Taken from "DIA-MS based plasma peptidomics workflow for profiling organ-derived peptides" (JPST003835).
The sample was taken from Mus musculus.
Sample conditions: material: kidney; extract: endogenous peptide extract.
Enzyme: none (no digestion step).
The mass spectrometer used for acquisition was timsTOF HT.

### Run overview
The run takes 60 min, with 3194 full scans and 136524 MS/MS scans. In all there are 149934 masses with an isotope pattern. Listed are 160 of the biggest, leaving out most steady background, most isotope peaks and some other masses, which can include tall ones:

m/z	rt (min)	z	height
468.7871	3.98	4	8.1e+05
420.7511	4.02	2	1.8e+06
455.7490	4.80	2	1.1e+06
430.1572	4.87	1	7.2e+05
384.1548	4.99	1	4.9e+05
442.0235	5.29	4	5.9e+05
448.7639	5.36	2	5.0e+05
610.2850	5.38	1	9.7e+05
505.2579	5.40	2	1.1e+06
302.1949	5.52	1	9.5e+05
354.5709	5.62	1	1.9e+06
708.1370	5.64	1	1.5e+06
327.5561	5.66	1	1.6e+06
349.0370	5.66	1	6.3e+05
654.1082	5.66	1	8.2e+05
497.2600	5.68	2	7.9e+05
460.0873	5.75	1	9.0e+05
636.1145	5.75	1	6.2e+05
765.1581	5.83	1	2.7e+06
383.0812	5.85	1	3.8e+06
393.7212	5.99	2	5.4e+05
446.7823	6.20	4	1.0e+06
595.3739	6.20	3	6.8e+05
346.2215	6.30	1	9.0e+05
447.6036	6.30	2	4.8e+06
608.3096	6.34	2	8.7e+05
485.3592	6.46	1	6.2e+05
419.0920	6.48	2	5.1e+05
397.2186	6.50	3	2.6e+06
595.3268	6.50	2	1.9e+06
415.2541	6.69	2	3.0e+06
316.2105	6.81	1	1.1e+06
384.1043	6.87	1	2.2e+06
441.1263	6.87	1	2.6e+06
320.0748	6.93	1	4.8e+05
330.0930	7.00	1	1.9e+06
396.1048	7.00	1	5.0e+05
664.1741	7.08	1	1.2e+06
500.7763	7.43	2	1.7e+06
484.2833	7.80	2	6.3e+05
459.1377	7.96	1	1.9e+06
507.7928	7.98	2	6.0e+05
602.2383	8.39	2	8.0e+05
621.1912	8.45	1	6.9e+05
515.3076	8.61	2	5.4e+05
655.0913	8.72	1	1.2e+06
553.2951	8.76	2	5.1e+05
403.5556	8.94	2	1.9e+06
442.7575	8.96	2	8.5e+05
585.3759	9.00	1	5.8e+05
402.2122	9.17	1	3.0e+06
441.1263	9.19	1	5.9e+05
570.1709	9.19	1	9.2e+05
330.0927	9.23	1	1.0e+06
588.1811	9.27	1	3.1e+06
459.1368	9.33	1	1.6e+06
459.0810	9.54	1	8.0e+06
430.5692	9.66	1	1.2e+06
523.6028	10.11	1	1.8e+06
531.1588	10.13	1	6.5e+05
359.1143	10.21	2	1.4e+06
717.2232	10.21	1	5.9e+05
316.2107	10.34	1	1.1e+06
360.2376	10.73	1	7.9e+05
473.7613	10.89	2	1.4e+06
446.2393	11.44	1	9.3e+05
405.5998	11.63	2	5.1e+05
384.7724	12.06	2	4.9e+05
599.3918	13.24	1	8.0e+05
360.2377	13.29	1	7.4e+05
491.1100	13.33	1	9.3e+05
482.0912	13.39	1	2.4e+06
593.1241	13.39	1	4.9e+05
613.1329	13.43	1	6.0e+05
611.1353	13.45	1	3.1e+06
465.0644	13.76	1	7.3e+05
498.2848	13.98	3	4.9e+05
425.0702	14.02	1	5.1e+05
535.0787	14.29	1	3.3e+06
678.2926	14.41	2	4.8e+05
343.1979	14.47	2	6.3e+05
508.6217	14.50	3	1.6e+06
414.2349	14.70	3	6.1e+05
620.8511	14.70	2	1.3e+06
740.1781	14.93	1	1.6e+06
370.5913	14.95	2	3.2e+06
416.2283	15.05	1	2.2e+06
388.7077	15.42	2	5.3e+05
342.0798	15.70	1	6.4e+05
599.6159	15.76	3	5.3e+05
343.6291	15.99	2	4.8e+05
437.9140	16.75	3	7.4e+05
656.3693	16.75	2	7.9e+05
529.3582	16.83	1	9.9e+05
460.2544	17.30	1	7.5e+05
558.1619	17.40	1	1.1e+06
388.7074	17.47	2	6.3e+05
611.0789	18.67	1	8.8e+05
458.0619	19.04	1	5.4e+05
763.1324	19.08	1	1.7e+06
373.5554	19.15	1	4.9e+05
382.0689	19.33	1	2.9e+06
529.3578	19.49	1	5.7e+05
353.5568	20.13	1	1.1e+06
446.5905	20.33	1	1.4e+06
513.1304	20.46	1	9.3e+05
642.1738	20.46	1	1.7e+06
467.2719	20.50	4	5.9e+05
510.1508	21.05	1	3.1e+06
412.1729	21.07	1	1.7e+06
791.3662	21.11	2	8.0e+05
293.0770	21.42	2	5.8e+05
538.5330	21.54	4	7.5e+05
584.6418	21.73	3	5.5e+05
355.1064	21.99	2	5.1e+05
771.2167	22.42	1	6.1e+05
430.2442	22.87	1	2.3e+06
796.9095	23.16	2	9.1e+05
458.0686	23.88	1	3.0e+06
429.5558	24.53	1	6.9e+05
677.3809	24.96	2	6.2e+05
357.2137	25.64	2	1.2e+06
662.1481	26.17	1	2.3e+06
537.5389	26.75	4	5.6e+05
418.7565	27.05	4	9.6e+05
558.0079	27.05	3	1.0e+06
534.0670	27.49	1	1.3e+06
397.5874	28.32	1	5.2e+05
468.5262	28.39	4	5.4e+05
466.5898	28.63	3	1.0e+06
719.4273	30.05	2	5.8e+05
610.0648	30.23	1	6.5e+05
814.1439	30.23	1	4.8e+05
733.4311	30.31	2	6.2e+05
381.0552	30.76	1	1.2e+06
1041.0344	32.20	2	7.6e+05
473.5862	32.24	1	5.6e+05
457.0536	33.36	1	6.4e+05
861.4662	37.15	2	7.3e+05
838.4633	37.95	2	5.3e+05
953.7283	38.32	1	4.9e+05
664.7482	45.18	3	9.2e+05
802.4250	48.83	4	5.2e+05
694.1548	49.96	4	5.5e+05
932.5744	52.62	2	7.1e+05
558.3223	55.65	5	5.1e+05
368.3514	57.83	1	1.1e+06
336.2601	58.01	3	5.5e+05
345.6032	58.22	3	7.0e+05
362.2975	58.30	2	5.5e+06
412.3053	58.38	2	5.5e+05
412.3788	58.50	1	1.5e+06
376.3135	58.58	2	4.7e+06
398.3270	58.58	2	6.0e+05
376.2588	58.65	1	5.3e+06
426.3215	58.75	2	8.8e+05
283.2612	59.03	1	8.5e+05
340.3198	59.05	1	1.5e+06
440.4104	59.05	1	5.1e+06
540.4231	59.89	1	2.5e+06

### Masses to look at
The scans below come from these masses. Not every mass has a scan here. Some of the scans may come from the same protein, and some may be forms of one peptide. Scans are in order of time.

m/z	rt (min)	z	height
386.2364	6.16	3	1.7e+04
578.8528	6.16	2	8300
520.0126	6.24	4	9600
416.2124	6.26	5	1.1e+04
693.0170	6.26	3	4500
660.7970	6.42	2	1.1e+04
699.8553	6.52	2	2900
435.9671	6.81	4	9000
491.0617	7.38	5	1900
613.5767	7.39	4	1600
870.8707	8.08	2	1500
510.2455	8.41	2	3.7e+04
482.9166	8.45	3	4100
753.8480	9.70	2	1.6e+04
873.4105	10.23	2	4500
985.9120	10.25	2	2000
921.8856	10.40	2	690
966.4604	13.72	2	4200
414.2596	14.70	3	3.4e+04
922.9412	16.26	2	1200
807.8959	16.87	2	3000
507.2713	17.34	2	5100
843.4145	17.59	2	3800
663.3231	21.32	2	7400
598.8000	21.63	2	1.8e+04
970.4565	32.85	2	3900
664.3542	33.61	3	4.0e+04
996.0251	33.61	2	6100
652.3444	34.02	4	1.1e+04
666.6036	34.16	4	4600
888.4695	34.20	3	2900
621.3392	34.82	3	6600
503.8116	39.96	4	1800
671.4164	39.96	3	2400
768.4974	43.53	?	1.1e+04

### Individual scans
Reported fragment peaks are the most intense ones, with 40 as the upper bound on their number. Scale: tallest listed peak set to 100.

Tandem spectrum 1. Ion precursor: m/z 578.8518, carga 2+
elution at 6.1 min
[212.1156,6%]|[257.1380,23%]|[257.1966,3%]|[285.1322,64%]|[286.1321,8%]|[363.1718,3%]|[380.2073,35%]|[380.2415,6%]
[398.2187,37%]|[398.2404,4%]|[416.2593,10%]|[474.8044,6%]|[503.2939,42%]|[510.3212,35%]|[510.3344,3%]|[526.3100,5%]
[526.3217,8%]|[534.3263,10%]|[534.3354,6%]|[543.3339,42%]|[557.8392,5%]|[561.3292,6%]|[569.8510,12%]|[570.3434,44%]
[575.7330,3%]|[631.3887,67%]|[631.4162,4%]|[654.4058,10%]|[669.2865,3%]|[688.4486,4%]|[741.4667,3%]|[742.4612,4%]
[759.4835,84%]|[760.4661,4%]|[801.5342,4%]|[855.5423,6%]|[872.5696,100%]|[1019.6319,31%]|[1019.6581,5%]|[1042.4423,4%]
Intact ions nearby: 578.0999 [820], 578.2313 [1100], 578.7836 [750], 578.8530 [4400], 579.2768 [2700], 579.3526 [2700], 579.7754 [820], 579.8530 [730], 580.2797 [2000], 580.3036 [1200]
Peptide call: HFIKKSLGRA
P(correct): 99%
Assigned peaks:
ion	m/z
a2	257.1380
internal-KK	257.1966
b2	285.1322
b3-H2O	380.2073
y7(2+)	380.2415
b3	398.2187
y4	416.2593
y5	503.2939
y9(2+)	510.3212
b4	526.3100
b9(2+)	534.3263
precursor-H2O(2+)	569.8510
precursor-NH3(2+)	570.3434
y6	631.3887
b5	654.4058
y7-H2O	741.4667
y7-NH3	742.4612
y7	759.4835
y8-NH3	855.5423
y8	872.5696
y9	1019.6319

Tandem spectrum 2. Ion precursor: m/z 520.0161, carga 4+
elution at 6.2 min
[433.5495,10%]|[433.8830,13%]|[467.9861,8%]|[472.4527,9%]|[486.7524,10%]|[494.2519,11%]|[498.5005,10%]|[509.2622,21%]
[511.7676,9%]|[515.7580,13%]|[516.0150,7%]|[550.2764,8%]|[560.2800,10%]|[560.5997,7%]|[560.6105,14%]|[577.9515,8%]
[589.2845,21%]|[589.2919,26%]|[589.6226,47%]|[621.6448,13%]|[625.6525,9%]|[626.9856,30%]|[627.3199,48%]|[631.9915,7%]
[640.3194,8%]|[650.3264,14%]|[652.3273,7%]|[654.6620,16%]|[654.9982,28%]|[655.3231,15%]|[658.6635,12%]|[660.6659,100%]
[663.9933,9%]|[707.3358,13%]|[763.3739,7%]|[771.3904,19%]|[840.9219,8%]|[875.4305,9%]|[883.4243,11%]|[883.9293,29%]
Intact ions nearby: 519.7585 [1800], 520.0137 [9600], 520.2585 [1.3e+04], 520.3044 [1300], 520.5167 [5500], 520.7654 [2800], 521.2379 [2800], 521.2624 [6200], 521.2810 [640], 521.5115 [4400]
Peptide call: PTISHKDSSRQRRSGMFS
P(correct): 90%
Assigned peaks:
ion	m/z
y11(3+)	433.5495
y11(3+)+i	433.8830
precursor-NH3(4+)	515.7580
y14(3+)	560.2800
y14(3+)+i	560.6105
y15(3+)	589.2919
y15(3+)+i	589.6226
y16(3+)	626.9856
y16(3+)+i	627.3199
y17(3+)	660.6659
y12(2+)	707.3358
y13(2+)	771.3904
y15(2+)	883.4243

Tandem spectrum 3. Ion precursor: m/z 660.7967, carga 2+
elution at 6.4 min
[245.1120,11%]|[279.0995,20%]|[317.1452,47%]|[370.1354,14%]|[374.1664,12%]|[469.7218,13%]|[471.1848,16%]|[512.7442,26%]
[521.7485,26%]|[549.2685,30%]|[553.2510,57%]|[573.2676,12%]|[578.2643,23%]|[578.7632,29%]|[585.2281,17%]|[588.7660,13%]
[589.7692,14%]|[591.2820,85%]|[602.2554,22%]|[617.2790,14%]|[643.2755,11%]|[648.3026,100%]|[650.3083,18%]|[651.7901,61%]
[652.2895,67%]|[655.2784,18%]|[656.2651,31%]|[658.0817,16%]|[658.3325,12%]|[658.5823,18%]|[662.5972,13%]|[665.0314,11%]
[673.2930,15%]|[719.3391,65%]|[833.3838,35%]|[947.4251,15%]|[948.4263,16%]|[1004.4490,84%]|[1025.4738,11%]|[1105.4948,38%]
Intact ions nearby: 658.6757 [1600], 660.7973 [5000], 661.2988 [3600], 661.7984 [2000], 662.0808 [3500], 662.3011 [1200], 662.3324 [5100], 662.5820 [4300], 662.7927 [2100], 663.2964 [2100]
Peptide call: SGATGNNAGPKSME
P(correct): 99%
Assigned peaks:
ion	m/z
y2	279.0995
b4	317.1452
b5	374.1664
b11-NH3(2+)	469.7218
b6-NH3	471.1848
b12-H2O(2+)	512.7442
b12(2+)	521.7485
y11(2+)	553.2510
y5-H2O	573.2676
b13-H2O(2+)	578.2643
b13-NH3(2+)	578.7632
b7-NH3	585.2281
y12(2+)	588.7660
y5	591.2820
b7	602.2554
y13(2+)	617.2790
y6	648.3026
precursor-H2O(2+)	651.7901
precursor-NH3(2+)	652.2895
b8-H2O	655.2784
b8-NH3	656.2651
b8	673.2930
y7	719.3391
y8	833.3838
y9	947.4251
y9+i	948.4263
y10	1004.4490
b12-NH3	1025.4738
y11	1105.4948

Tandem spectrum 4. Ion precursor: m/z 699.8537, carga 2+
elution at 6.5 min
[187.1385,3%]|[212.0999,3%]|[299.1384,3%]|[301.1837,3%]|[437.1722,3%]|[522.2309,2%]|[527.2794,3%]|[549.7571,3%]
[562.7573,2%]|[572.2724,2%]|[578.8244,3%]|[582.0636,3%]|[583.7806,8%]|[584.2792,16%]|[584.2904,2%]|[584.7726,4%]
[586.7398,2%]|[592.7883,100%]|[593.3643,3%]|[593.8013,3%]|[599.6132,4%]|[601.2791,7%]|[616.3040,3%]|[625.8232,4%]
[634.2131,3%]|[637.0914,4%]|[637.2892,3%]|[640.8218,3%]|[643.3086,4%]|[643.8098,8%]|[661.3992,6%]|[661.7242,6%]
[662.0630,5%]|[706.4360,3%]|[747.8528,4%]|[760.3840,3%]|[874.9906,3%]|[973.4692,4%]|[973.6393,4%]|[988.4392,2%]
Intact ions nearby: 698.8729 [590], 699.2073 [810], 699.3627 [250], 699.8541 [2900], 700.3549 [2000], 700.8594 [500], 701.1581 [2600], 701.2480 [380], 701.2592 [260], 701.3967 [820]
Peptide call: ITPNSGATGNNAGPK
P(correct): 90%
Assigned peaks:
ion	m/z
y3	301.1837
y13-H2O(2+)	583.7806
y13-NH3(2+)	584.2792
y13(2+)	592.7883
y14(2+)	643.3086
y11	973.4692

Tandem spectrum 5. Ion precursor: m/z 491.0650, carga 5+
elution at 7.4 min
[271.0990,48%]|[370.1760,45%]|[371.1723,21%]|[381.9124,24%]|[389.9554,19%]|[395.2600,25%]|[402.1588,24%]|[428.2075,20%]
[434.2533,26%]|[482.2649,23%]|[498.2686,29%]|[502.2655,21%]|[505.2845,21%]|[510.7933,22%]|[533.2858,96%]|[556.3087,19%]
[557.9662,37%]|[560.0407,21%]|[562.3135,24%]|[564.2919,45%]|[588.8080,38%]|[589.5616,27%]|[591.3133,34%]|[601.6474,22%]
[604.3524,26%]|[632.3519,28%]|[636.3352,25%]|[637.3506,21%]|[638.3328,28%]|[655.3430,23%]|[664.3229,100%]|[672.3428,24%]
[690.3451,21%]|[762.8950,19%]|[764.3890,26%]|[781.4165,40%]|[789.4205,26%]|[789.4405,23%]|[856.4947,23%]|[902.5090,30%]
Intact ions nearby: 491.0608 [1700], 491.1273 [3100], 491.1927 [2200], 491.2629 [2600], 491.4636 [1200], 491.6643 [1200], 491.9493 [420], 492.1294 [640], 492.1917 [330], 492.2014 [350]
Peptide call: VARYAAMKEGSQEKIYKKHDV
P(correct): 90%
Assigned peaks:
ion	m/z
y3	370.1760
y4	498.2686
a6	604.3524
b6	632.3519
y6	789.4205
y7	902.5090

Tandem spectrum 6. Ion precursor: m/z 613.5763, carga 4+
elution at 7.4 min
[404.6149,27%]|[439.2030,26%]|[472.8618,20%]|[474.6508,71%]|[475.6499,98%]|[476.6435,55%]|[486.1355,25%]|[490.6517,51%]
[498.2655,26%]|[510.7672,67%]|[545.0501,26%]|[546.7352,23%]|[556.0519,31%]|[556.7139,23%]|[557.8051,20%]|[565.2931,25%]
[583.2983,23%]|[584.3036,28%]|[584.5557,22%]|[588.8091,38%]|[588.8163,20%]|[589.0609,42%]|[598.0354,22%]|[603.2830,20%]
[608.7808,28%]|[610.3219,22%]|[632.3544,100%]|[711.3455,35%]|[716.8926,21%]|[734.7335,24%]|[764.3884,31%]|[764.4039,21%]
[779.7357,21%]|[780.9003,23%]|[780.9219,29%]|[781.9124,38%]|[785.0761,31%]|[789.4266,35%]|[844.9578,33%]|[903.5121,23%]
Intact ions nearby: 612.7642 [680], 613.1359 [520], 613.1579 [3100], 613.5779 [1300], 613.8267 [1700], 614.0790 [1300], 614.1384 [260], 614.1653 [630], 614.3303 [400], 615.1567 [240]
The same neutral mass as scan 5, in a different charge state and at about the same time. The peaks in common include that scan's b6, y4 and y6.
Peptide call: VARYAAMKEGSQEKIYKKHDV
P(correct): 90%
Assigned peaks:
ion	m/z
y4	498.2655
b9(2+)	510.7672
y20(4+)	588.8091
y20(4+)+i	589.0609
b6	632.3544
b13(2+)	711.3455
y13(2+)	780.9003
y6	789.4266
y14(2+)	844.9578

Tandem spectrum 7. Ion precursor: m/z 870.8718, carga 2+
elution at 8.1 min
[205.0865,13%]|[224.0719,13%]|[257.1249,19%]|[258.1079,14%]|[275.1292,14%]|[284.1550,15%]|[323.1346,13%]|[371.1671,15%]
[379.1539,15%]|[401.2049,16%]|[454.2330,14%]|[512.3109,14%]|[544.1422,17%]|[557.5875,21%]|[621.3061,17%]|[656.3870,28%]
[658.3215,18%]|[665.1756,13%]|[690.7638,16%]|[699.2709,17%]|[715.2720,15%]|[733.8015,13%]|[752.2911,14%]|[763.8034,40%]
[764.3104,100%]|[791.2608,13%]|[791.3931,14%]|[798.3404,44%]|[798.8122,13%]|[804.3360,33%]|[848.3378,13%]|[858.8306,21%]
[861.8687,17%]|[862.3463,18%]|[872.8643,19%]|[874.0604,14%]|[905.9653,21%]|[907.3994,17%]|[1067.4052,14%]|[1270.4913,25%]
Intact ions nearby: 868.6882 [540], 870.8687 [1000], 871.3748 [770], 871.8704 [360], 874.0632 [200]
Peptide call: TIEGADAEDGHSPGEQQ
P(correct): 90%
Assigned peaks:
ion	m/z
y2-H2O	257.1249
y2-NH3	258.1079
b4	401.2049
b5-H2O	454.2330
y14-NH3(2+)	690.7638
y14(2+)	699.2709
b15(2+)	733.8015
y15(2+)	763.8034
precursor-H2O(2+)	861.8687
precursor-NH3(2+)	862.3463

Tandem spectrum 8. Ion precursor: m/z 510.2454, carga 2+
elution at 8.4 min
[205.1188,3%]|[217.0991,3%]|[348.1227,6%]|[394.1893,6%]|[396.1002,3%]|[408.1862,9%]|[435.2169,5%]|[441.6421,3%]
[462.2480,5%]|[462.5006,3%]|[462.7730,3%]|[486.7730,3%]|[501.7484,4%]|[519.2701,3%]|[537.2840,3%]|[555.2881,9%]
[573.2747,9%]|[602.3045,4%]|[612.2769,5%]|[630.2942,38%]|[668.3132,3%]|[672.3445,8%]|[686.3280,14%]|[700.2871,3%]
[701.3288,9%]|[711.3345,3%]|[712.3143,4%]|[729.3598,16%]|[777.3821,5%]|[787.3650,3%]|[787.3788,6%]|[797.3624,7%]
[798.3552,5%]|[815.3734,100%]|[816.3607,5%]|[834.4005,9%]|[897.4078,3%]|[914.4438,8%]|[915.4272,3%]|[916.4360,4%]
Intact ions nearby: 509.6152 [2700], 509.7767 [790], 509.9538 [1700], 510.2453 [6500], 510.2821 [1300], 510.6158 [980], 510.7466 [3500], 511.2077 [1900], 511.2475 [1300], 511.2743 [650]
Peptide call: NAGPKSMEVS
P(correct): 99%
Assigned peaks:
ion	m/z
y2	205.1188
internal-SME	348.1227
b8(2+)	408.1862
b6-H2O	537.2840
b6	555.2881
internal-PKSME	573.2747
b7-H2O	668.3132
b7	686.3280
y7	777.3821
a8	787.3788
b8-H2O	797.3624
b8-NH3	798.3552
b8	815.3734
y8	834.4005
b9-NH3	897.4078
b9	914.4438

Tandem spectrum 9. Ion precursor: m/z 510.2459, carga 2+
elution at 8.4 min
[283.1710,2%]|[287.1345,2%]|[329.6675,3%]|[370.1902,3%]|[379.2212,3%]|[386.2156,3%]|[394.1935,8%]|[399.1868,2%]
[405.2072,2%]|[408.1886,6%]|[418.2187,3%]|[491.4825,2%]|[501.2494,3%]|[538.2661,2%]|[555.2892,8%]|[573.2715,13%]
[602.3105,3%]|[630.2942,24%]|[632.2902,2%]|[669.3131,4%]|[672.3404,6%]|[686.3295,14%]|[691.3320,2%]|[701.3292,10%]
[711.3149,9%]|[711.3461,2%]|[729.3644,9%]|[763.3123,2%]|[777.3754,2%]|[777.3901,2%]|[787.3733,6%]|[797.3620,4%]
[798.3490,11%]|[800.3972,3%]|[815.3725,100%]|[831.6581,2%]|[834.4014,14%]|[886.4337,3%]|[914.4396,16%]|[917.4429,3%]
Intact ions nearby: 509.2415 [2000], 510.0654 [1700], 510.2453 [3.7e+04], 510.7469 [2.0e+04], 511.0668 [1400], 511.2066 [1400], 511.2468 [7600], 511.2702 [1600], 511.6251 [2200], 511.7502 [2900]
Same precursor as scan 8 and at about the same time. The peaks in common include that scan's b6, b7, b8, b8(2+), b9, y7 and y8.
Peptide call: NAGPKSMEVS
P(correct): 99%
Assigned peaks:
ion	m/z
b8-H2O(2+)	399.1868
b8(2+)	408.1886
b6-NH3	538.2661
b6	555.2892
internal-PKSME	573.2715
internal-PKSMEV	672.3404
b7	686.3295
y7	777.3754
a8	787.3733
b8-H2O	797.3620
b8-NH3	798.3490
b8	815.3725
y8	834.4014
b9	914.4396

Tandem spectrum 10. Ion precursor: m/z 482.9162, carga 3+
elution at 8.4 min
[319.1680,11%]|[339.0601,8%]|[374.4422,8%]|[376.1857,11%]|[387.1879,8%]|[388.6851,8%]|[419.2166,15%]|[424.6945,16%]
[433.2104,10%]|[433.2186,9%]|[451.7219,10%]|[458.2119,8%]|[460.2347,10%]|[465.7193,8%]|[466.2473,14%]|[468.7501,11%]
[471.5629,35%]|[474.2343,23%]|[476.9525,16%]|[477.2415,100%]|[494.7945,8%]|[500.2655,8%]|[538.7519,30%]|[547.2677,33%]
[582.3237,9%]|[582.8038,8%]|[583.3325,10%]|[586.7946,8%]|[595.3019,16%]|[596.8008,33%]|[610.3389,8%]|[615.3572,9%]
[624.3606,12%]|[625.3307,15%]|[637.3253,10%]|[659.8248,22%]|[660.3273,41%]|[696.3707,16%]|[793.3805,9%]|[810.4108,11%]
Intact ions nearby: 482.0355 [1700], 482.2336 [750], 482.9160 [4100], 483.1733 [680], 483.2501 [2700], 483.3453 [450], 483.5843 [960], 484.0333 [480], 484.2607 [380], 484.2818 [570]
Peptide call: KEEIHNNVEVVH
P(correct): 99%
Assigned peaks:
ion	m/z
b5(2+)	319.1680
b6(2+)	376.1857
b3	387.1879
b7-NH3(2+)	424.6945
b7(2+)	433.2104
y8-NH3(2+)	465.7193
y8(2+)	474.2343
precursor-NH3(3+)	477.2415
b4	500.2655
b9-NH3(2+)	538.7519
b9(2+)	547.2677
y5	582.3237
y10-NH3(2+)	586.7946
y10(2+)	595.3019
b10(2+)	596.8008
b5	637.3253
y11(2+)	659.8248
y6	696.3707
y7-NH3	793.3805
y7	810.4108

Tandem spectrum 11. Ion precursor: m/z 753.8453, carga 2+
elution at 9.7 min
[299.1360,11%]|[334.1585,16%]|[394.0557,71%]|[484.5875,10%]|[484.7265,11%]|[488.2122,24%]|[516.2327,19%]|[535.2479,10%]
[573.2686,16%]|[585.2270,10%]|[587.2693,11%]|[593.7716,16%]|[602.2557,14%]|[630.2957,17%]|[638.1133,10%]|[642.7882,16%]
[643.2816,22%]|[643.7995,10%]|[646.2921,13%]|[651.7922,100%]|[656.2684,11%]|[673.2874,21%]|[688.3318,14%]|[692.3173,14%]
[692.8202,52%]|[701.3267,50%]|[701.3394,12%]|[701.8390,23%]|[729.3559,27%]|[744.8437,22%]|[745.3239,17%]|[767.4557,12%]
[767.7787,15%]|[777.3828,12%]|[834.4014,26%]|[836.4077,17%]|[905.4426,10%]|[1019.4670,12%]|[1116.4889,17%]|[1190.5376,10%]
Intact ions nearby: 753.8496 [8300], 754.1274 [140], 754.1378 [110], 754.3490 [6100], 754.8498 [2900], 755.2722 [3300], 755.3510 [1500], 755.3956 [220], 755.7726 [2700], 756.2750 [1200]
Relative to scan 3, this peptide measures about 186.10 Da heavier. The peaks in common include that scan's b7 and b8. Moved by the same mass: scan 3's y5 to 777.3828 (y7 here), y6 to 834.4014 (y8 here), y7 to 905.4426 (y9 here), y8 to 1019.4670 (y10 here), y10 to 1190.5376 (y12 here).
Peptide call: SGATGNNAGPKSMEVS
P(correct): 99%
Assigned peaks:
ion	m/z
b4-H2O	299.1360
y3	334.1585
b6	488.2122
internal-PKSME	573.2686
b7-NH3	585.2270
b13(2+)	587.2693
b7	602.2557
b14-H2O(2+)	642.7882
b14-NH3(2+)	643.2816
y13(2+)	646.2921
b14(2+)	651.7922
b8-NH3	656.2684
b8	673.2874
b15-H2O(2+)	692.3173
b15-NH3(2+)	692.8202
b15(2+)	701.3267
precursor-H2O(2+)	744.8437
precursor-NH3(2+)	745.3239
y7	777.3828
y8	834.4014
y9	905.4426
y10	1019.4670
y11-NH3	1116.4889
y12	1190.5376

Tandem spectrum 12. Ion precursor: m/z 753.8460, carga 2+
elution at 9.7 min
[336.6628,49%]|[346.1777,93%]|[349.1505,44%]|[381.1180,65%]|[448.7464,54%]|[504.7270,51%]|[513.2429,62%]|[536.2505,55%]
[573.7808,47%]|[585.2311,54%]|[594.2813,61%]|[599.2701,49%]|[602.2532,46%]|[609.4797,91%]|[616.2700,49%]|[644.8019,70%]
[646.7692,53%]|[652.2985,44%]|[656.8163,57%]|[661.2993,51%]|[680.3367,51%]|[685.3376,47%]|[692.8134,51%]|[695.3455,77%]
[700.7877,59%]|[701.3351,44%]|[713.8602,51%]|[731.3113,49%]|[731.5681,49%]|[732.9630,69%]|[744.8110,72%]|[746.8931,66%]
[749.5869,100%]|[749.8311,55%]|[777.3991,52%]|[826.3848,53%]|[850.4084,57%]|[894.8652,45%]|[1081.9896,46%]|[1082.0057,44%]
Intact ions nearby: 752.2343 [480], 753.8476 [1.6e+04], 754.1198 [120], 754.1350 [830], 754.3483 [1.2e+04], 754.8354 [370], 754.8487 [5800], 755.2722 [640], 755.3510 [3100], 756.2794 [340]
Peptide call: SGATGNNAGPKSMEVS
P(correct): 60%
Assigned peaks:
ion	m/z
b12-NH3(2+)	513.2429
b7-NH3	585.2311
b7	602.2532
y6	680.3367
b15-NH3(2+)	692.8134
b15(2+)	701.3351

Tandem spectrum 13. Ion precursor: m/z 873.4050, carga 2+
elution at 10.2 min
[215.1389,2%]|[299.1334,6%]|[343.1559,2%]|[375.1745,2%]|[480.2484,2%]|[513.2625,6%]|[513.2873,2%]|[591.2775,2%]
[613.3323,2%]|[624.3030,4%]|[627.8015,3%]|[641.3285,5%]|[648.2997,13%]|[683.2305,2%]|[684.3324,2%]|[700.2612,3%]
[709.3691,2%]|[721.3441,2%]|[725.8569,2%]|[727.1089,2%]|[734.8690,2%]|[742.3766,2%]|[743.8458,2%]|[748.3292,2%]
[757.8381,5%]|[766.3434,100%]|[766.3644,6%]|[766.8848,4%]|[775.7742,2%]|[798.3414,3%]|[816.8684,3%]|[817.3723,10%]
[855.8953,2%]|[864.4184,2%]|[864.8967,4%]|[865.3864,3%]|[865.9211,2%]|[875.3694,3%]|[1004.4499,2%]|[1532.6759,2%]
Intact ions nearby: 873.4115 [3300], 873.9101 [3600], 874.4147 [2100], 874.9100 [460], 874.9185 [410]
Against scan 4, the neutral mass is about 347.10 Da heavier. Shifted by that mass, divided by the ion's charge: scan 4's y3 to 648.2997 (y6 here), y13(2+) to 766.3434 (y16(2+) here), y14(2+) to 816.8684 (y17(2+) here).
Peptide call: ITPNSGATGNNAGPKSME
P(correct): 90%
Assigned peaks:
ion	m/z
b2	215.1389
internal-PNS	299.1334
b5	513.2625
y5	591.2775
a7	613.3323
b7-NH3	624.3030
b7	641.3285
y6	648.2997
b16-NH3(2+)	725.8569
b8	742.3766
y16-NH3(2+)	757.8381
y16(2+)	766.3434
y17(2+)	816.8684
precursor-H2O(2+)	864.4184
precursor-NH3(2+)	864.8967
y10	1004.4499

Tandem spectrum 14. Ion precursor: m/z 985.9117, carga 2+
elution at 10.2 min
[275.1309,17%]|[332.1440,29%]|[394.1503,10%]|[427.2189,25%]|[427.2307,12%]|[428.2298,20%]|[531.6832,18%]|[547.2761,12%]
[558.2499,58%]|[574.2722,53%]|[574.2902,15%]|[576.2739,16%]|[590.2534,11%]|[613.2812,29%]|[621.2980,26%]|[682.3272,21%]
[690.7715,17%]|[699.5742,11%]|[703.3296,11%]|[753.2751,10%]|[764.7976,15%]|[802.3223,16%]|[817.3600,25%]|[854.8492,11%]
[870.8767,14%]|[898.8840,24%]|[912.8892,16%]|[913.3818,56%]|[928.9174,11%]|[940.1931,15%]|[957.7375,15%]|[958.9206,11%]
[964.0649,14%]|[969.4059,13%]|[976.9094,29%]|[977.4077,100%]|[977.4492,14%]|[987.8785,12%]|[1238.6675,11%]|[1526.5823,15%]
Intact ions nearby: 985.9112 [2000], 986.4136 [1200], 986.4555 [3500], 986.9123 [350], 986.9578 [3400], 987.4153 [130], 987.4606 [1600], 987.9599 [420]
Peptide call: TETIEGADAEDGHSPGEQQ
P(correct): 90%
Assigned peaks:
ion	m/z
y2	275.1309
b3	332.1440
b4-H2O	427.2189
y5	558.2499
b5	574.2722
b6-H2O	613.2812
y14-NH3(2+)	690.7715
b8	817.3600
y17(2+)	870.8767
b18(2+)	912.8892
precursor-H2O(2+)	976.9094
precursor-NH3(2+)	977.4077
y15	1526.5823

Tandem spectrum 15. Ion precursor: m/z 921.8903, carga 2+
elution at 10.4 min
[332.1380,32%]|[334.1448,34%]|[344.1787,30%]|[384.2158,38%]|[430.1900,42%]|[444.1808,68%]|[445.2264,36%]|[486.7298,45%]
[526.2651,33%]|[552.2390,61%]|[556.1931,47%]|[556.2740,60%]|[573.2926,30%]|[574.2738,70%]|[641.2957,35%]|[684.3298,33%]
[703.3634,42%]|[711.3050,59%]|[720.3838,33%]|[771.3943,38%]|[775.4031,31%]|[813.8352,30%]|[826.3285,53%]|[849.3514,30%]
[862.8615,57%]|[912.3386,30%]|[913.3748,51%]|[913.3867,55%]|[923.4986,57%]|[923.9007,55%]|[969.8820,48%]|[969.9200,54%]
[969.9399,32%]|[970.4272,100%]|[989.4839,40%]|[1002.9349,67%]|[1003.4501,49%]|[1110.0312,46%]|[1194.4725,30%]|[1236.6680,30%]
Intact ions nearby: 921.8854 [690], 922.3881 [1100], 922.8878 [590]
Peptide call: TETIEGADAEDGHSPGEQ
P(correct): 90%
Assigned peaks:
ion	m/z
internal-ETI	344.1787
y4	430.1900
b4	445.2264
b5	574.2738
y7	711.3050
y8	826.3285
precursor-NH3(2+)	913.3748
y12-H2O	1194.4725

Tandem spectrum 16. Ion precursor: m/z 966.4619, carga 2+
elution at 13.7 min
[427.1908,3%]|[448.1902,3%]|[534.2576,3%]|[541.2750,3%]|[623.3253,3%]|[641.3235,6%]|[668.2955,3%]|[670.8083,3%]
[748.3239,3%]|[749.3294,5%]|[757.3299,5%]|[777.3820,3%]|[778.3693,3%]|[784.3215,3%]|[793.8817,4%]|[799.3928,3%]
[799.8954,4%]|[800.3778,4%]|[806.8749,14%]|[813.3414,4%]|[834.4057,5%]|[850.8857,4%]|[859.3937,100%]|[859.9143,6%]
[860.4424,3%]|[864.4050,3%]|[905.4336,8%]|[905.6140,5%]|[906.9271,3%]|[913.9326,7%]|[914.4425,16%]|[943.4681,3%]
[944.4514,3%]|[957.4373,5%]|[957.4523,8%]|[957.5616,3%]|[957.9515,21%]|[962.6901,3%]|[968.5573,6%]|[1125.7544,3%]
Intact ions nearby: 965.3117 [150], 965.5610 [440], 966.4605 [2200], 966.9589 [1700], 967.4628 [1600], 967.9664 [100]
Relative to scan 13, the neutral mass is about 186.11 Da heavier. The peaks in common include scan 13's b7. Shifted by that mass, divided by the ion's charge: scan 13's y5 to 777.3820 (y7 here), y6 to 834.4057 (y8 here), y16(2+) to 859.3937 (y18(2+) here).
Peptide call: ITPNSGATGNNAGPKSMEVS
P(correct): 90%
Assigned peaks:
ion	m/z
internal-PNSGA	427.1908
b7	641.3235
y7	777.3820
b9	799.3928
y8	834.4057
y18-NH3(2+)	850.8857
y18(2+)	859.3937
b18(2+)	864.4050
y9	905.4336
b19(2+)	913.9326
precursor-H2O(2+)	957.4523
precursor-NH3(2+)	957.9515

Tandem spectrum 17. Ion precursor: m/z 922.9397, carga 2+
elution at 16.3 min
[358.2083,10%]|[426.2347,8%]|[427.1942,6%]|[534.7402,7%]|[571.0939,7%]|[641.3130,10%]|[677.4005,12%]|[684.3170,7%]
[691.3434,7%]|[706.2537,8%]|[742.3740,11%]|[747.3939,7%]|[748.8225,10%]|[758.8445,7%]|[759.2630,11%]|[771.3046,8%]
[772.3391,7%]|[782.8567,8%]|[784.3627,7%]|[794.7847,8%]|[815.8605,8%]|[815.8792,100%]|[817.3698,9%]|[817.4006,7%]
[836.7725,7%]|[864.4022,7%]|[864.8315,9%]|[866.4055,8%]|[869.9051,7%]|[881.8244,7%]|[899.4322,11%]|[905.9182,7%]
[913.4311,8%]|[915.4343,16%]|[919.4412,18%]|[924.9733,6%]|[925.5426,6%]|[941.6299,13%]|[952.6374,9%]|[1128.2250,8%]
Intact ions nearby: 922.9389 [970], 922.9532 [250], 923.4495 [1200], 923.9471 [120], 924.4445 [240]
Compared with scan 13, this peptide measures about 99.07 Da heavier. The peaks in common include that scan's b8. Moved by the same mass, divided by the ion's charge: that scan's y16(2+) to 815.8792 (y17(2+) here), y17(2+) to 866.4055 (y18(2+) here).
Peptide call: ITPNSGATGNNAGPKSMEV
P(correct): 90%
Assigned peaks:
ion	m/z
b4	426.2347
internal-PNSGA	427.1942
b8	742.3740
y16-NH3(2+)	758.8445
y17(2+)	815.8792
b18(2+)	864.4022
y18(2+)	866.4055
b10	913.4311
y9-NH3	915.4343

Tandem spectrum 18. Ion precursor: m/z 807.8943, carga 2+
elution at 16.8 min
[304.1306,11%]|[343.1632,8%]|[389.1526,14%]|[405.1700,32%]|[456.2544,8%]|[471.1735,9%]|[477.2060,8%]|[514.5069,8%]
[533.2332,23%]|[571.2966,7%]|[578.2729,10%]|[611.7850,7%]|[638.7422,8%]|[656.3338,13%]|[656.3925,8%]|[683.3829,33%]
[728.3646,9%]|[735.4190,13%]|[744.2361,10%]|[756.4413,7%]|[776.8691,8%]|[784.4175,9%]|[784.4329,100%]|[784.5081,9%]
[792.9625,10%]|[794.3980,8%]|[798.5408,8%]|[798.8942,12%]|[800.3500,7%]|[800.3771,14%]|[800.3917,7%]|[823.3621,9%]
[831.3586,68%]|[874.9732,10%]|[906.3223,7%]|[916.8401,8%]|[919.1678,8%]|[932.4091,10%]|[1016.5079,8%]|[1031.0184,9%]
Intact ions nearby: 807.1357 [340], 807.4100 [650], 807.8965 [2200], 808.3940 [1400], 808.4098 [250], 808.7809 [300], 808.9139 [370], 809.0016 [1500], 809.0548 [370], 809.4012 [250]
Peptide call: DARLNITPNSGATGNN
P(correct): 90%
Assigned peaks:
ion	m/z
y3	304.1306
y4	405.1700
b4	456.2544
y6	533.2332
b13(2+)	656.3338
b6	683.3829
a7	756.4413
b7	784.4329
precursor-H2O(2+)	798.8942
y9	831.3586
y10	932.4091

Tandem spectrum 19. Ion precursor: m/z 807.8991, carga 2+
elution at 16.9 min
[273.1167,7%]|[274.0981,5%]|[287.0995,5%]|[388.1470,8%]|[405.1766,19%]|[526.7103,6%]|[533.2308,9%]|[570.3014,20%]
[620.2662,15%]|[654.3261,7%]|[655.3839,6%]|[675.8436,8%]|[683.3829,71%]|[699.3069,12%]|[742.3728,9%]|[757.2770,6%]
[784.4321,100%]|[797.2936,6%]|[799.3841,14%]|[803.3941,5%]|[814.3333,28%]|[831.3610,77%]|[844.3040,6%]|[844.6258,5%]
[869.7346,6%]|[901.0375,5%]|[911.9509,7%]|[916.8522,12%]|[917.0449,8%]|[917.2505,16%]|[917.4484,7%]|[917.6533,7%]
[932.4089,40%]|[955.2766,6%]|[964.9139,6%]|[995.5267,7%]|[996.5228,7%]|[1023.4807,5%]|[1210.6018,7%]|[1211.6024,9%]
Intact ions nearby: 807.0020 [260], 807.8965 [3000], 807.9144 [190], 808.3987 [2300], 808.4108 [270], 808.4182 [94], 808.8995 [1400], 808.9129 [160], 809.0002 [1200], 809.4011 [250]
The same precursor as scan 18 and at about the same time. Shared peaks include scan 18's b6, b7, y4, y6, y9 and y10.
Peptide call: DARLNITPNSGATGNN
P(correct): 90%
Assigned peaks:
ion	m/z
y3-NH3	287.0995
y4-NH3	388.1470
y4	405.1766
y6	533.2308
b5	570.3014
y7	620.2662
b14-H2O(2+)	675.8436
b6	683.3829
b7	784.4321
precursor-NH3(2+)	799.3841
y9-NH3	814.3333
y9	831.3610
y10	932.4089
b9	995.5267
b9+i	996.5228

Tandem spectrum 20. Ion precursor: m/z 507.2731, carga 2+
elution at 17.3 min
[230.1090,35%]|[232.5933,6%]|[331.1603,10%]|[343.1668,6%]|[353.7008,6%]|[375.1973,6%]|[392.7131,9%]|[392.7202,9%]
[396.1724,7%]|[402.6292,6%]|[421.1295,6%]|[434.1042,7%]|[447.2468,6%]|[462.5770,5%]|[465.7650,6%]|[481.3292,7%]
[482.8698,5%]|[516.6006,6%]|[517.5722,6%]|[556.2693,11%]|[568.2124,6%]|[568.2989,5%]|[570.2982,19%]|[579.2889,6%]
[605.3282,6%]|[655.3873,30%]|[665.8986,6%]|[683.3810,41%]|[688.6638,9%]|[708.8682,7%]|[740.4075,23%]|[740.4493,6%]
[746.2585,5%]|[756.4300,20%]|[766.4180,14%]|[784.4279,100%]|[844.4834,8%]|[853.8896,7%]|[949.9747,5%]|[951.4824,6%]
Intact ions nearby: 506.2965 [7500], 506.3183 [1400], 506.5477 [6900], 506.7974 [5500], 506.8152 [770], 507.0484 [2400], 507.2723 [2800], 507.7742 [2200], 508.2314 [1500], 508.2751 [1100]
Against scan 18, this peptide measures about 601.24 Da lighter. The peaks in common include that scan's b6 and b7. Moved by the same mass: that scan's y10 to 331.1603 (y3 here).
Peptide call: DARLNITPN
P(correct): 85%
Assigned peaks:
ion	m/z
y3	331.1603
b7(2+)	392.7202
b5	570.2982
a6	655.3873
b6	683.3810
a7	756.4300
b7-H2O	766.4180
b7	784.4279

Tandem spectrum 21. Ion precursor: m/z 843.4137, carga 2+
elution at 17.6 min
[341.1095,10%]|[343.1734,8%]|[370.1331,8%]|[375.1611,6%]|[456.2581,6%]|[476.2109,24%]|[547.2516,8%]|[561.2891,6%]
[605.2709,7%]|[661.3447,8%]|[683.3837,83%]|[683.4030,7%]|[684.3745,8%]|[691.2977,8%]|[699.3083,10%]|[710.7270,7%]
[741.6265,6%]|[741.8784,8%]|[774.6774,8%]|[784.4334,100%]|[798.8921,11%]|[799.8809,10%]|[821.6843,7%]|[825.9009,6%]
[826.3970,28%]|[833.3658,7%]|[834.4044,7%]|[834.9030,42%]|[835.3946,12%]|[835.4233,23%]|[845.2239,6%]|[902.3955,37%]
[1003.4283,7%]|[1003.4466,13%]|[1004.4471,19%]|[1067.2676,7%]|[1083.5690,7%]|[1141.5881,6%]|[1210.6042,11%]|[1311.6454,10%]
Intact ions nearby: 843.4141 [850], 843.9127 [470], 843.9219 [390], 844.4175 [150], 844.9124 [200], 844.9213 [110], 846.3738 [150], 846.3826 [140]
Compared with scan 19, the neutral mass is about 71.03 Da heavier. Recurring here: scan 19's b6 and b7. Shifted by that mass: that scan's y4 to 476.2109 (y5 here), y7 to 691.2977 (y8 here), y9 to 902.3955 (y10 here), y10 to 1003.4466 (y11 here).
Peptide call: DARLNITPNSGATGNNA
P(correct): 99%
Assigned peaks:
ion	m/z
b3	343.1734
y4	375.1611
b4	456.2581
y5	476.2109
y6	547.2516
b11-H2O(2+)	561.2891
b6	683.3837
y8	691.2977
b15(2+)	741.8784
b7	784.4334
b16(2+)	798.8921
precursor-H2O(2+)	834.4044
precursor-NH3(2+)	834.9030
y10	902.3955
y11	1003.4466
b12	1210.6042

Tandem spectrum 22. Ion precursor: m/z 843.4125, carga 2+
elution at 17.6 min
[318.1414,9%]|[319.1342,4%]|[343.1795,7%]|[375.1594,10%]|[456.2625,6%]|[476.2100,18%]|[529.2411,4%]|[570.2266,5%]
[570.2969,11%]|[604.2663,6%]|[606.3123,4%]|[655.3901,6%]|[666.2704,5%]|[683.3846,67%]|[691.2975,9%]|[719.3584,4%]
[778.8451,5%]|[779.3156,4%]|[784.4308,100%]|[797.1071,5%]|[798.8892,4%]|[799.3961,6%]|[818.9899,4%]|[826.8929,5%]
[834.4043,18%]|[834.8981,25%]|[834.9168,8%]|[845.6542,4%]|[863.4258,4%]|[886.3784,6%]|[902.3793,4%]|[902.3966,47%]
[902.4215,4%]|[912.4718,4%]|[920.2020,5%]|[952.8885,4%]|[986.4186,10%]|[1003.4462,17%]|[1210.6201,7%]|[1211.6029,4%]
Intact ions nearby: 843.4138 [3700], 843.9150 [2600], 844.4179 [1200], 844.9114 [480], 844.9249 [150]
The same precursor as scan 21 and at about the same time. Shared peaks include scan 21's b7, b12, b16(2+), y4, y5, y8, y10 and y11.
Peptide call: DARLNITPNSGATGNNA
P(correct): 99%
Assigned peaks:
ion	m/z
y3	318.1414
y4	375.1594
b4	456.2625
y5	476.2100
y6-H2O	529.2411
b5	570.2969
y7	604.2663
a6	655.3901
b6	683.3846
y8	691.2975
b7	784.4308
b16(2+)	798.8892
b16(2+)+i	799.3961
precursor-H2O(2+)	834.4043
precursor-NH3(2+)	834.8981
y10	902.3966
y11-NH3	986.4186
y11	1003.4462
b12	1210.6201

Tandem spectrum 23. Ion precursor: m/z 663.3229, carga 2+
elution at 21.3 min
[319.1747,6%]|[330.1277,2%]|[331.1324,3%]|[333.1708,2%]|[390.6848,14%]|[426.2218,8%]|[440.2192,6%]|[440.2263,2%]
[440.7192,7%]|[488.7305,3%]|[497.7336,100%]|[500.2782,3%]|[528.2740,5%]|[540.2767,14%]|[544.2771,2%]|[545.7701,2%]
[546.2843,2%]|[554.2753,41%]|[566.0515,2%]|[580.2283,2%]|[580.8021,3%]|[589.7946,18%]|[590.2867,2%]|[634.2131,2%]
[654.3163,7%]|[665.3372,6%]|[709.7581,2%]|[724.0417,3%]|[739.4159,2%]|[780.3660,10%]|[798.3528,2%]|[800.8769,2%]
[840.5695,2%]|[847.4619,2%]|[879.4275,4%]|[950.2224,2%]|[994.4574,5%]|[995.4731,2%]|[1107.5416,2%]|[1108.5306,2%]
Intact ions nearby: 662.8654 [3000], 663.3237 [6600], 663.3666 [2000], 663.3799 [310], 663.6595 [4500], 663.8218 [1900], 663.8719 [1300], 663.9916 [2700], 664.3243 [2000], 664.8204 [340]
Peptide call: (ac)-SRELHDVDLAE
P(correct): 99%
Assigned peaks:
ion	m/z
internal-DVD	330.1277
b5(2+)	333.1708
b6(2+)	390.6848
b7(2+)	440.2192
b8-H2O(2+)	488.7305
b8(2+)	497.7336
a4	500.2782
b4	528.2740
y5	546.2843
b9(2+)	554.2753
b10(2+)	589.7946
y10-NH3(2+)	590.2867
precursor-H2O(2+)	654.3163
b5	665.3372
b6	780.3660
y7	798.3528
b7	879.4275
b8	994.4574
b9	1107.5416

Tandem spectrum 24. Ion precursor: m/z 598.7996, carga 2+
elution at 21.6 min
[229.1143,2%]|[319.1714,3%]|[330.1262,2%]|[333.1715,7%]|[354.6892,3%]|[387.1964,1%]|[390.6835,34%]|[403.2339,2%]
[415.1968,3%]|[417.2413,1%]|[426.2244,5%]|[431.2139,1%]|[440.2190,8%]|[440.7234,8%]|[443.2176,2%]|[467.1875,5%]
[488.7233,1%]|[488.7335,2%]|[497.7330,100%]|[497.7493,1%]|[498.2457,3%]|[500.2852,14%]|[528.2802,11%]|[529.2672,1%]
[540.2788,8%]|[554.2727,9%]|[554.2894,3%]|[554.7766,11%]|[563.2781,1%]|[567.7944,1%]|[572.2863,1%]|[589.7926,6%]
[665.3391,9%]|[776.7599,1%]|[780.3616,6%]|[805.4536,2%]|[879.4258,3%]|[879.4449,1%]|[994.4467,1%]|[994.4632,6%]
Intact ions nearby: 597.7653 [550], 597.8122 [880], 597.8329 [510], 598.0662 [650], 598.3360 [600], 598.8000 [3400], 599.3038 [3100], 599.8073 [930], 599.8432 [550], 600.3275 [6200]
Against scan 23, this peptide measures about 129.05 Da lighter. Shared peaks include scan 23's b5(2+), b6, b6(2+), b7, b7(2+), b8, b8(2+) and b9(2+). Shifted by that mass: scan 23's y5 to 417.2413 (y4 here).
Peptide call: (ac)-SRELHDVDLA
P(correct): 99%
Assigned peaks:
ion	m/z
b5(2+)	333.1715
a3	387.1964
b6(2+)	390.6835
b3	415.1968
y4	417.2413
b7-H2O(2+)	431.2139
b7(2+)	440.2190
b7(2+)+i	440.7234
internal-HDVD	467.1875
b8-H2O(2+)	488.7233
b8(2+)	497.7330
a4	500.2852
b4	528.2802
b9(2+)	554.2727
b9(2+)+i	554.7766
precursor-H2O(2+)	589.7926
b5	665.3391
b6	780.3616
b7	879.4258
b8	994.4632

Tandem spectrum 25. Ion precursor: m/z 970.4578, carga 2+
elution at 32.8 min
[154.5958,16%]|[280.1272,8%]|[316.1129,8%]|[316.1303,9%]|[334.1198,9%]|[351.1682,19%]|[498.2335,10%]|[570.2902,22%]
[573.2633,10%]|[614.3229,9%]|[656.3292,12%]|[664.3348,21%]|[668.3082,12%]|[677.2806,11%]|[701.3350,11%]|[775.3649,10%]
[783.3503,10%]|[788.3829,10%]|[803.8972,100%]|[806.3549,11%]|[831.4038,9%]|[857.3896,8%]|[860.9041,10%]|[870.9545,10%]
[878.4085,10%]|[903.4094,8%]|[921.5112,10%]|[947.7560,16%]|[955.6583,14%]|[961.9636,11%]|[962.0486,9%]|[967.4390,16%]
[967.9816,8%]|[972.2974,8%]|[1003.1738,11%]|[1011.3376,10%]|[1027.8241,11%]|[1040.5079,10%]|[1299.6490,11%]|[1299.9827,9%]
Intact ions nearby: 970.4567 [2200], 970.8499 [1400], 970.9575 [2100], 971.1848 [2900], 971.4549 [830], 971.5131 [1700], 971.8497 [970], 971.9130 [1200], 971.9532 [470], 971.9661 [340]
Peptide call: MAMPSGTVQPKQDAFANF
P(correct): 90%
Assigned peaks:
ion	m/z
y2	280.1272
b3-H2O	316.1129
internal-MPS	316.1303
b3	334.1198
y3	351.1682
y4	498.2335
internal-PSGTVQ	570.2902
y15(2+)	803.8972
y16-NH3(2+)	860.9041
b9	903.4094

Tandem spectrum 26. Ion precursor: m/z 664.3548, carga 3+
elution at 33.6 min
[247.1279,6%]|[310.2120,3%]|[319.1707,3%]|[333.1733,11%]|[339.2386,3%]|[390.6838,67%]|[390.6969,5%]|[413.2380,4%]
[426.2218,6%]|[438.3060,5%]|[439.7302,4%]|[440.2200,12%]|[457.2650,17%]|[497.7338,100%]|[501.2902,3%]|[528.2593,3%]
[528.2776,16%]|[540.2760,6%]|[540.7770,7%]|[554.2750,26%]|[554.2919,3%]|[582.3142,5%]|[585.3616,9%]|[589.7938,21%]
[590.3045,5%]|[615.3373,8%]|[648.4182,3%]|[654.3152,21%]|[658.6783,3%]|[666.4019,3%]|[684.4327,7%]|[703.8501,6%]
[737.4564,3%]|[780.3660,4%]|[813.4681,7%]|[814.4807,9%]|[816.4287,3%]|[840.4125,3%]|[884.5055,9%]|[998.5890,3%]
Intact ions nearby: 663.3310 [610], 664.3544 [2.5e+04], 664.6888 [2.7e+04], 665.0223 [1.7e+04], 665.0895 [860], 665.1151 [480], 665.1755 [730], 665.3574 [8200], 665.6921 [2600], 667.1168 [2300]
Compared with scan 23, the neutral mass is about 665.41 Da heavier. The peaks in common include scan 23's b4, b5(2+), b6, b6(2+), b7(2+), b8(2+), b9(2+) and b10(2+).
Peptide call: (ac)-SRELHDVDLAEVKPLVE
P(correct): 99%
Assigned peaks:
ion	m/z
y2	247.1279
internal-PLV	310.2120
b5(2+)	333.1733
internal-KPL	339.2386
b6(2+)	390.6838
internal-LAEV	413.2380
internal-VKPL	438.3060
b7(2+)	440.2200
y4	457.2650
b8(2+)	497.7338
b4	528.2776
b9(2+)	554.2750
y5	585.3616
b10(2+)	589.7938
b11(2+)	654.3152
precursor-NH3(3+)	658.6783
y6	684.4327
b12(2+)	703.8501
b6	780.3660
y7	813.4681
b14(2+)	816.4287
y8	884.5055

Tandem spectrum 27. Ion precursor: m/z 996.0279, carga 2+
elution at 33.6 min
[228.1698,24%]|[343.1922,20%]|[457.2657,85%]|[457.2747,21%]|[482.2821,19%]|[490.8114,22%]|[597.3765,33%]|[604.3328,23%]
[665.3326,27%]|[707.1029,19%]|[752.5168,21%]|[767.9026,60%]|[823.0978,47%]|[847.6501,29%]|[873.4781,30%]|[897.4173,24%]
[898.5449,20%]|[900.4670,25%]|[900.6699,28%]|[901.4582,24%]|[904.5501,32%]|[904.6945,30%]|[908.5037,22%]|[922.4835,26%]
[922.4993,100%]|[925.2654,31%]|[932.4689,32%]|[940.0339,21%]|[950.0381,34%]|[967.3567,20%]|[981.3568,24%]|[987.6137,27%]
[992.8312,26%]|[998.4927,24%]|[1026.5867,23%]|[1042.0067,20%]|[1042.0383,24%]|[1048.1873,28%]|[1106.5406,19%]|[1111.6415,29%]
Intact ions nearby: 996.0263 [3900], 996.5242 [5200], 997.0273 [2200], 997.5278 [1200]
Peptide call: (ac)-SRELHDVDLAEVKPLVE
P(correct): 60%
Assigned peaks:
ion	m/z
y4	457.2657
b5	665.3326
b13(2+)	767.9026
b16(2+)	922.4993

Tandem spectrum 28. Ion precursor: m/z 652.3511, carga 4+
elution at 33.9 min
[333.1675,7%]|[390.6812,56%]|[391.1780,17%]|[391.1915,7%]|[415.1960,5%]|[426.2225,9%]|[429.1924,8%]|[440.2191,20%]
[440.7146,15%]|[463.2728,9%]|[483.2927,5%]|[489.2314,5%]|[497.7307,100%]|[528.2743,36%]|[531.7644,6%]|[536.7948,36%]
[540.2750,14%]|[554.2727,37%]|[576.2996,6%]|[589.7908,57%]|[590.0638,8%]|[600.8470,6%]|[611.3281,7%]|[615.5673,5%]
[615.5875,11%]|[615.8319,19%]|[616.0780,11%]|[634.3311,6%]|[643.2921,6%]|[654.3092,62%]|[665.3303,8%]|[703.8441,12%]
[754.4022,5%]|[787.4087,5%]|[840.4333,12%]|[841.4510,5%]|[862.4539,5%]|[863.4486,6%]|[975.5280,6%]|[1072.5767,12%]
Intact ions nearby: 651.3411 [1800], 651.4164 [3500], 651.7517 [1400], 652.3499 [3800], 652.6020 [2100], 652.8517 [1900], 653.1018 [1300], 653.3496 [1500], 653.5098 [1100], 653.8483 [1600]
Compared with scan 26, this peptide measures about 615.33 Da heavier. Shared peaks include that scan's b5(2+), b6(2+), b7(2+), b8(2+), b9(2+), b10(2+), b11(2+) and b12(2+). Shifted by that mass: scan 26's y2 to 862.4539 (y8 here), y4 to 1072.5767 (y10 here).
Peptide call: (ac)-SRELHDVDLAEVKPLVEKGESIT
P(correct): 99%
Assigned peaks:
ion	m/z
b5(2+)	333.1675
b6(2+)	390.6812
b3	415.1960
internal-DLAE	429.1924
b7(2+)	440.2191
b8(2+)	497.7307
b4	528.2743
y10(2+)	536.7948
b9(2+)	554.2727
b10(2+)	589.7908
y11(2+)	600.8470
y6	634.3311
b11(2+)	654.3092
b5	665.3303
b12(2+)	703.8441
y8	862.4539
y9	975.5280
y10	1072.5767

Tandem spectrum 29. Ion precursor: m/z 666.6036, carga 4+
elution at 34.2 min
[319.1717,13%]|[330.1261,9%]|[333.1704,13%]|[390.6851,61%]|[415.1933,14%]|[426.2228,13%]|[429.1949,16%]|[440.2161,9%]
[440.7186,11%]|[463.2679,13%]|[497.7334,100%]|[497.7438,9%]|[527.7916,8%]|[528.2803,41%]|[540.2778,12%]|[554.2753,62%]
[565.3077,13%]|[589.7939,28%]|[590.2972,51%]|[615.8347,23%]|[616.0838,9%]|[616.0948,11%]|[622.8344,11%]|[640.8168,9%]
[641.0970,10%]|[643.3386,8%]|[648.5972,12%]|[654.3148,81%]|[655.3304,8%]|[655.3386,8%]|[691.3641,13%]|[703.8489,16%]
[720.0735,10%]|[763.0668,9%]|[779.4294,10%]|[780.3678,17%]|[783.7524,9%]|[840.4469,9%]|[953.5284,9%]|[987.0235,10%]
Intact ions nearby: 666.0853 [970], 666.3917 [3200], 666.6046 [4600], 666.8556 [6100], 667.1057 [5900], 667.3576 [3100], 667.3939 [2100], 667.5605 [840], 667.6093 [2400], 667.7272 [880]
Against scan 28, the neutral mass is about 57.01 Da heavier. Shared peaks include scan 28's b5(2+), b6(2+), b7(2+), b8(2+), b9(2+), b10(2+), b11(2+) and b12(2+). Moved by the same mass, divided by the ion's charge: scan 28's y10(2+) to 565.3077 (y11(2+) here).
Peptide call: (ac)-SRELHDVDLAEVKPLVEKGESITG
P(correct): 99%
Assigned peaks:
ion	m/z
b5(2+)	333.1704
b6(2+)	390.6851
b3	415.1933
internal-DLAE	429.1949
b7(2+)	440.2161
b8(2+)	497.7334
b4	528.2803
b9(2+)	554.2753
y11(2+)	565.3077
b10(2+)	589.7939
b11(2+)	654.3148
y7	691.3641
b12(2+)	703.8489
b20(3+)	763.0668
b6	780.3678
b17(2+)	987.0235

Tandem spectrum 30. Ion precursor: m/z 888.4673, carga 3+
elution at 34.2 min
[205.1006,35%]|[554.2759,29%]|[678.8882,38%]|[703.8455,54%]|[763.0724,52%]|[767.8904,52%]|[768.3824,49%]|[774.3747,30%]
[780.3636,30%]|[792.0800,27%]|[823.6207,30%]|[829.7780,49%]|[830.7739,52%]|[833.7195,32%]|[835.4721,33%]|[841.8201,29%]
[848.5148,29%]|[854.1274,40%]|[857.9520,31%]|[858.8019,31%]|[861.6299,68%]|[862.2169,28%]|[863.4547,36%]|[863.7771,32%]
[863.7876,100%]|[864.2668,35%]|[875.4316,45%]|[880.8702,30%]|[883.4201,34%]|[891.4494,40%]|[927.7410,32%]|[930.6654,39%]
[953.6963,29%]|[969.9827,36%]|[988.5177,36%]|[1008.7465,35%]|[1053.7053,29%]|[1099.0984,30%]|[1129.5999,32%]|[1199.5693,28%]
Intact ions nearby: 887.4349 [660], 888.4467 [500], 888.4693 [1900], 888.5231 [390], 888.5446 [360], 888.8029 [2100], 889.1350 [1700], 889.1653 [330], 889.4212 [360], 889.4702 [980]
Same neutral mass as scan 29, in a different charge state and at about the same time. The peaks in common include scan 29's b6, b9(2+) and b12(2+).
Peptide call: (ac)-SRELHDVDLAEVKPLVEKGESITG
P(correct): 90%
Assigned peaks:
ion	m/z
b9(2+)	554.2759
y13(2+)	678.8882
b12(2+)	703.8455
b13(2+)	767.8904
b6	780.3636
y16(2+)	835.4721
y11	1129.5999

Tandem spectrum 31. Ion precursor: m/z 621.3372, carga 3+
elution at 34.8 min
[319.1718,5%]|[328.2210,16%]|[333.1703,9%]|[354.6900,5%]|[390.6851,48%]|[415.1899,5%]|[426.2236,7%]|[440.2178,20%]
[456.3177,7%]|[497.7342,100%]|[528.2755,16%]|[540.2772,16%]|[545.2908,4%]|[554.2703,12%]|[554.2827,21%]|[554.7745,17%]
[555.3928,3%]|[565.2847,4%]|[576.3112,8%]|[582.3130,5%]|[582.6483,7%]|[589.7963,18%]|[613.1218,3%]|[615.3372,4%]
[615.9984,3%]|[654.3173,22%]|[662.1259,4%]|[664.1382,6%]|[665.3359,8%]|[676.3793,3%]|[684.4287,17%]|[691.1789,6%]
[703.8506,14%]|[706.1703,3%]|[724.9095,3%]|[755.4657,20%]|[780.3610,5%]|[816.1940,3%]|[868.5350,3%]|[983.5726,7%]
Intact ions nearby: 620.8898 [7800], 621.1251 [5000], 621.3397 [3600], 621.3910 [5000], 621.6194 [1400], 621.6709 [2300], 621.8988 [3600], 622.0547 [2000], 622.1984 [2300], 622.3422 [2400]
Relative to scan 26, this peptide measures about 129.05 Da lighter. The peaks in common include that scan's b6, b6(2+), b7(2+), b8(2+), b9(2+), b10(2+), b11(2+) and b12(2+). Shifted by that mass: that scan's y4 to 328.2210 (y3 here), y5 to 456.3177 (y4 here), y6 to 555.3928 (y5 here), y7 to 684.4287 (y6 here), y8 to 755.4657 (y7 here).
Peptide call: (ac)-SRELHDVDLAEVKPLV
P(correct): 99%
Assigned peaks:
ion	m/z
y3	328.2210
b5(2+)	333.1703
b6(2+)	390.6851
b3	415.1899
b7(2+)	440.2178
y4	456.3177
b8(2+)	497.7342
b4	528.2755
b9(2+)	554.2703
b9(2+)+i	554.7745
y5	555.3928
b10(2+)	589.7963
precursor-H2O(3+)	615.3372
b11(2+)	654.3173
b5	665.3359
y6	684.4287
b12(2+)	703.8506
y7	755.4657
b6	780.3610
y8	868.5350
y9	983.5726

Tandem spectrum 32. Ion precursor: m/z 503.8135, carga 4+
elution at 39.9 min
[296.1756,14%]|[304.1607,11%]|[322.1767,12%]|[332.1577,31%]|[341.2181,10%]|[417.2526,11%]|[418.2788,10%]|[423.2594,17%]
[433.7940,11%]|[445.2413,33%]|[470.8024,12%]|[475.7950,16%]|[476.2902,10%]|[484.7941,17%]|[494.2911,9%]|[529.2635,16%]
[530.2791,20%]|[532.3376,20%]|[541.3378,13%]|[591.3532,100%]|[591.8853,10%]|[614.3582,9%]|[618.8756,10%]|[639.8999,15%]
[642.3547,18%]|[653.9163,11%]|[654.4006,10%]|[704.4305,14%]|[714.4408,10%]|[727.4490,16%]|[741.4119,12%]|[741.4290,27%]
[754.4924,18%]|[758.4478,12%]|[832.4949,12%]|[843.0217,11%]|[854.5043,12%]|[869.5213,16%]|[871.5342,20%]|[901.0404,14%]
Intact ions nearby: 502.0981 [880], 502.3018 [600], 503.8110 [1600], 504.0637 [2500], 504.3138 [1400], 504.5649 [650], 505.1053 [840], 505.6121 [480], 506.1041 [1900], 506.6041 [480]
Peptide call: VLDSVARIVKVQLPAYLK
P(correct): 99%
Assigned peaks:
ion	m/z
y5(2+)	296.1756
internal-PAY	332.1577
internal-VQL	341.2181
y3	423.2594
internal-LPAY	445.2413
y4	494.2911
b10-H2O(2+)	532.3376
b10(2+)	541.3378
y5	591.3532
y6	704.4305
b7	741.4290
y7	832.4949
y15(2+)	843.0217
b8	854.5043

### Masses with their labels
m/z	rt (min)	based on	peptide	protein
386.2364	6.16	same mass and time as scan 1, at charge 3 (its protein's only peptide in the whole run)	HFIKKSLGRA	Upp1 (rests on one peptide)
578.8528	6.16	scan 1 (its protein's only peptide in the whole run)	HFIKKSLGRA	Upp1 (rests on one peptide)
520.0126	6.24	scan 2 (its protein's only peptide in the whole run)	PTISHKDSSRQRRSGMFS	Slc33a1 (rests on one peptide)
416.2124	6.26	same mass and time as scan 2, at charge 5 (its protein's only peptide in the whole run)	PTISHKDSSRQRRSGMFS	Slc33a1 (rests on one peptide)
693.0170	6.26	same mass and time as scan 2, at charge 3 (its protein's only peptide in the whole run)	PTISHKDSSRQRRSGMFS	Slc33a1 (rests on one peptide)
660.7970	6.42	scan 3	SGATGNNAGPKSME	Ndrg1
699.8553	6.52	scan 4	ITPNSGATGNNAGPK	Ndrg1
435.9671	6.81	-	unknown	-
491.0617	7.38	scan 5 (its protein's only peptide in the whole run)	VARYAAMKEGSQEKIYKKHDV	Mmab (rests on one peptide)
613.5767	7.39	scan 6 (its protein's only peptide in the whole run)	VARYAAMKEGSQEKIYKKHDV	Mmab (rests on one peptide)
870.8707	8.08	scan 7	TIEGADAEDGHSPGEQQ	Cfb
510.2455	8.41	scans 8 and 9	NAGPKSMEVS	Ndrg1
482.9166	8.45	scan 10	KEEIHNNVEVVH	Ndrg1
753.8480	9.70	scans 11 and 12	SGATGNNAGPKSMEVS	Ndrg1
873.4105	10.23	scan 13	ITPNSGATGNNAGPKSME	Ndrg1
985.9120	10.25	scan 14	TETIEGADAEDGHSPGEQQ	Cfb
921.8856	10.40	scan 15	TETIEGADAEDGHSPGEQ	Cfb
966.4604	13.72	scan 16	ITPNSGATGNNAGPKSMEVS	Ndrg1
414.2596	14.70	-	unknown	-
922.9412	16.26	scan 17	ITPNSGATGNNAGPKSMEV	Ndrg1
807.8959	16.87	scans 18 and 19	DARLNITPNSGATGNN	Ndrg1
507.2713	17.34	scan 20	DARLNITPN	Ndrg1
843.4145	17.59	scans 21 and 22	DARLNITPNSGATGNNA	Ndrg1
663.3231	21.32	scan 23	(ac)-SRELHDVDLAE	Ndrg1
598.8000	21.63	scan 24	(ac)-SRELHDVDLA	Ndrg1
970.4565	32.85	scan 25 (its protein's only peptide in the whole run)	MAMPSGTVQPKQDAFANF	Clint1 (rests on one peptide)
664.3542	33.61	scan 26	(ac)-SRELHDVDLAEVKPLVE	Ndrg1
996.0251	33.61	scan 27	(ac)-SRELHDVDLAEVKPLVE (uncertain)	Ndrg1, if the peptide is right
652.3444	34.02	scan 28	(ac)-SRELHDVDLAEVKPLVEKGESIT	Ndrg1
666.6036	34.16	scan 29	(ac)-SRELHDVDLAEVKPLVEKGESITG	Ndrg1
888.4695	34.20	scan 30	(ac)-SRELHDVDLAEVKPLVEKGESITG	Ndrg1
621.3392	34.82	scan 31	(ac)-SRELHDVDLAEVKPLV	Ndrg1
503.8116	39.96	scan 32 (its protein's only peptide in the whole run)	VLDSVARIVKVQLPAYLK	Cisd2 (rests on one peptide)
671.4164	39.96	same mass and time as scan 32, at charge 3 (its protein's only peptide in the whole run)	VLDSVARIVKVQLPAYLK	Cisd2 (rests on one peptide)
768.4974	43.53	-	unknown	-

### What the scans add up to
- Scans 3, 4, 8, 9, 10, 11, 13, 16, 17, 18, 19, 20, 21, 22, 23, 24, 26, 28, 29, 30 and 31: 17 peptides of Protein NDRG1 (Ndrg1, Q62433). These scans cover residues 2-25, 198-209 and 369-393 of its 394 residues. Scans 12 and 27 may belong here too.
- Scans 7, 14 and 15: 3 peptides of Complement factor B (Cfb, P04186). These scans cover residues 236-254 of its 761 residues.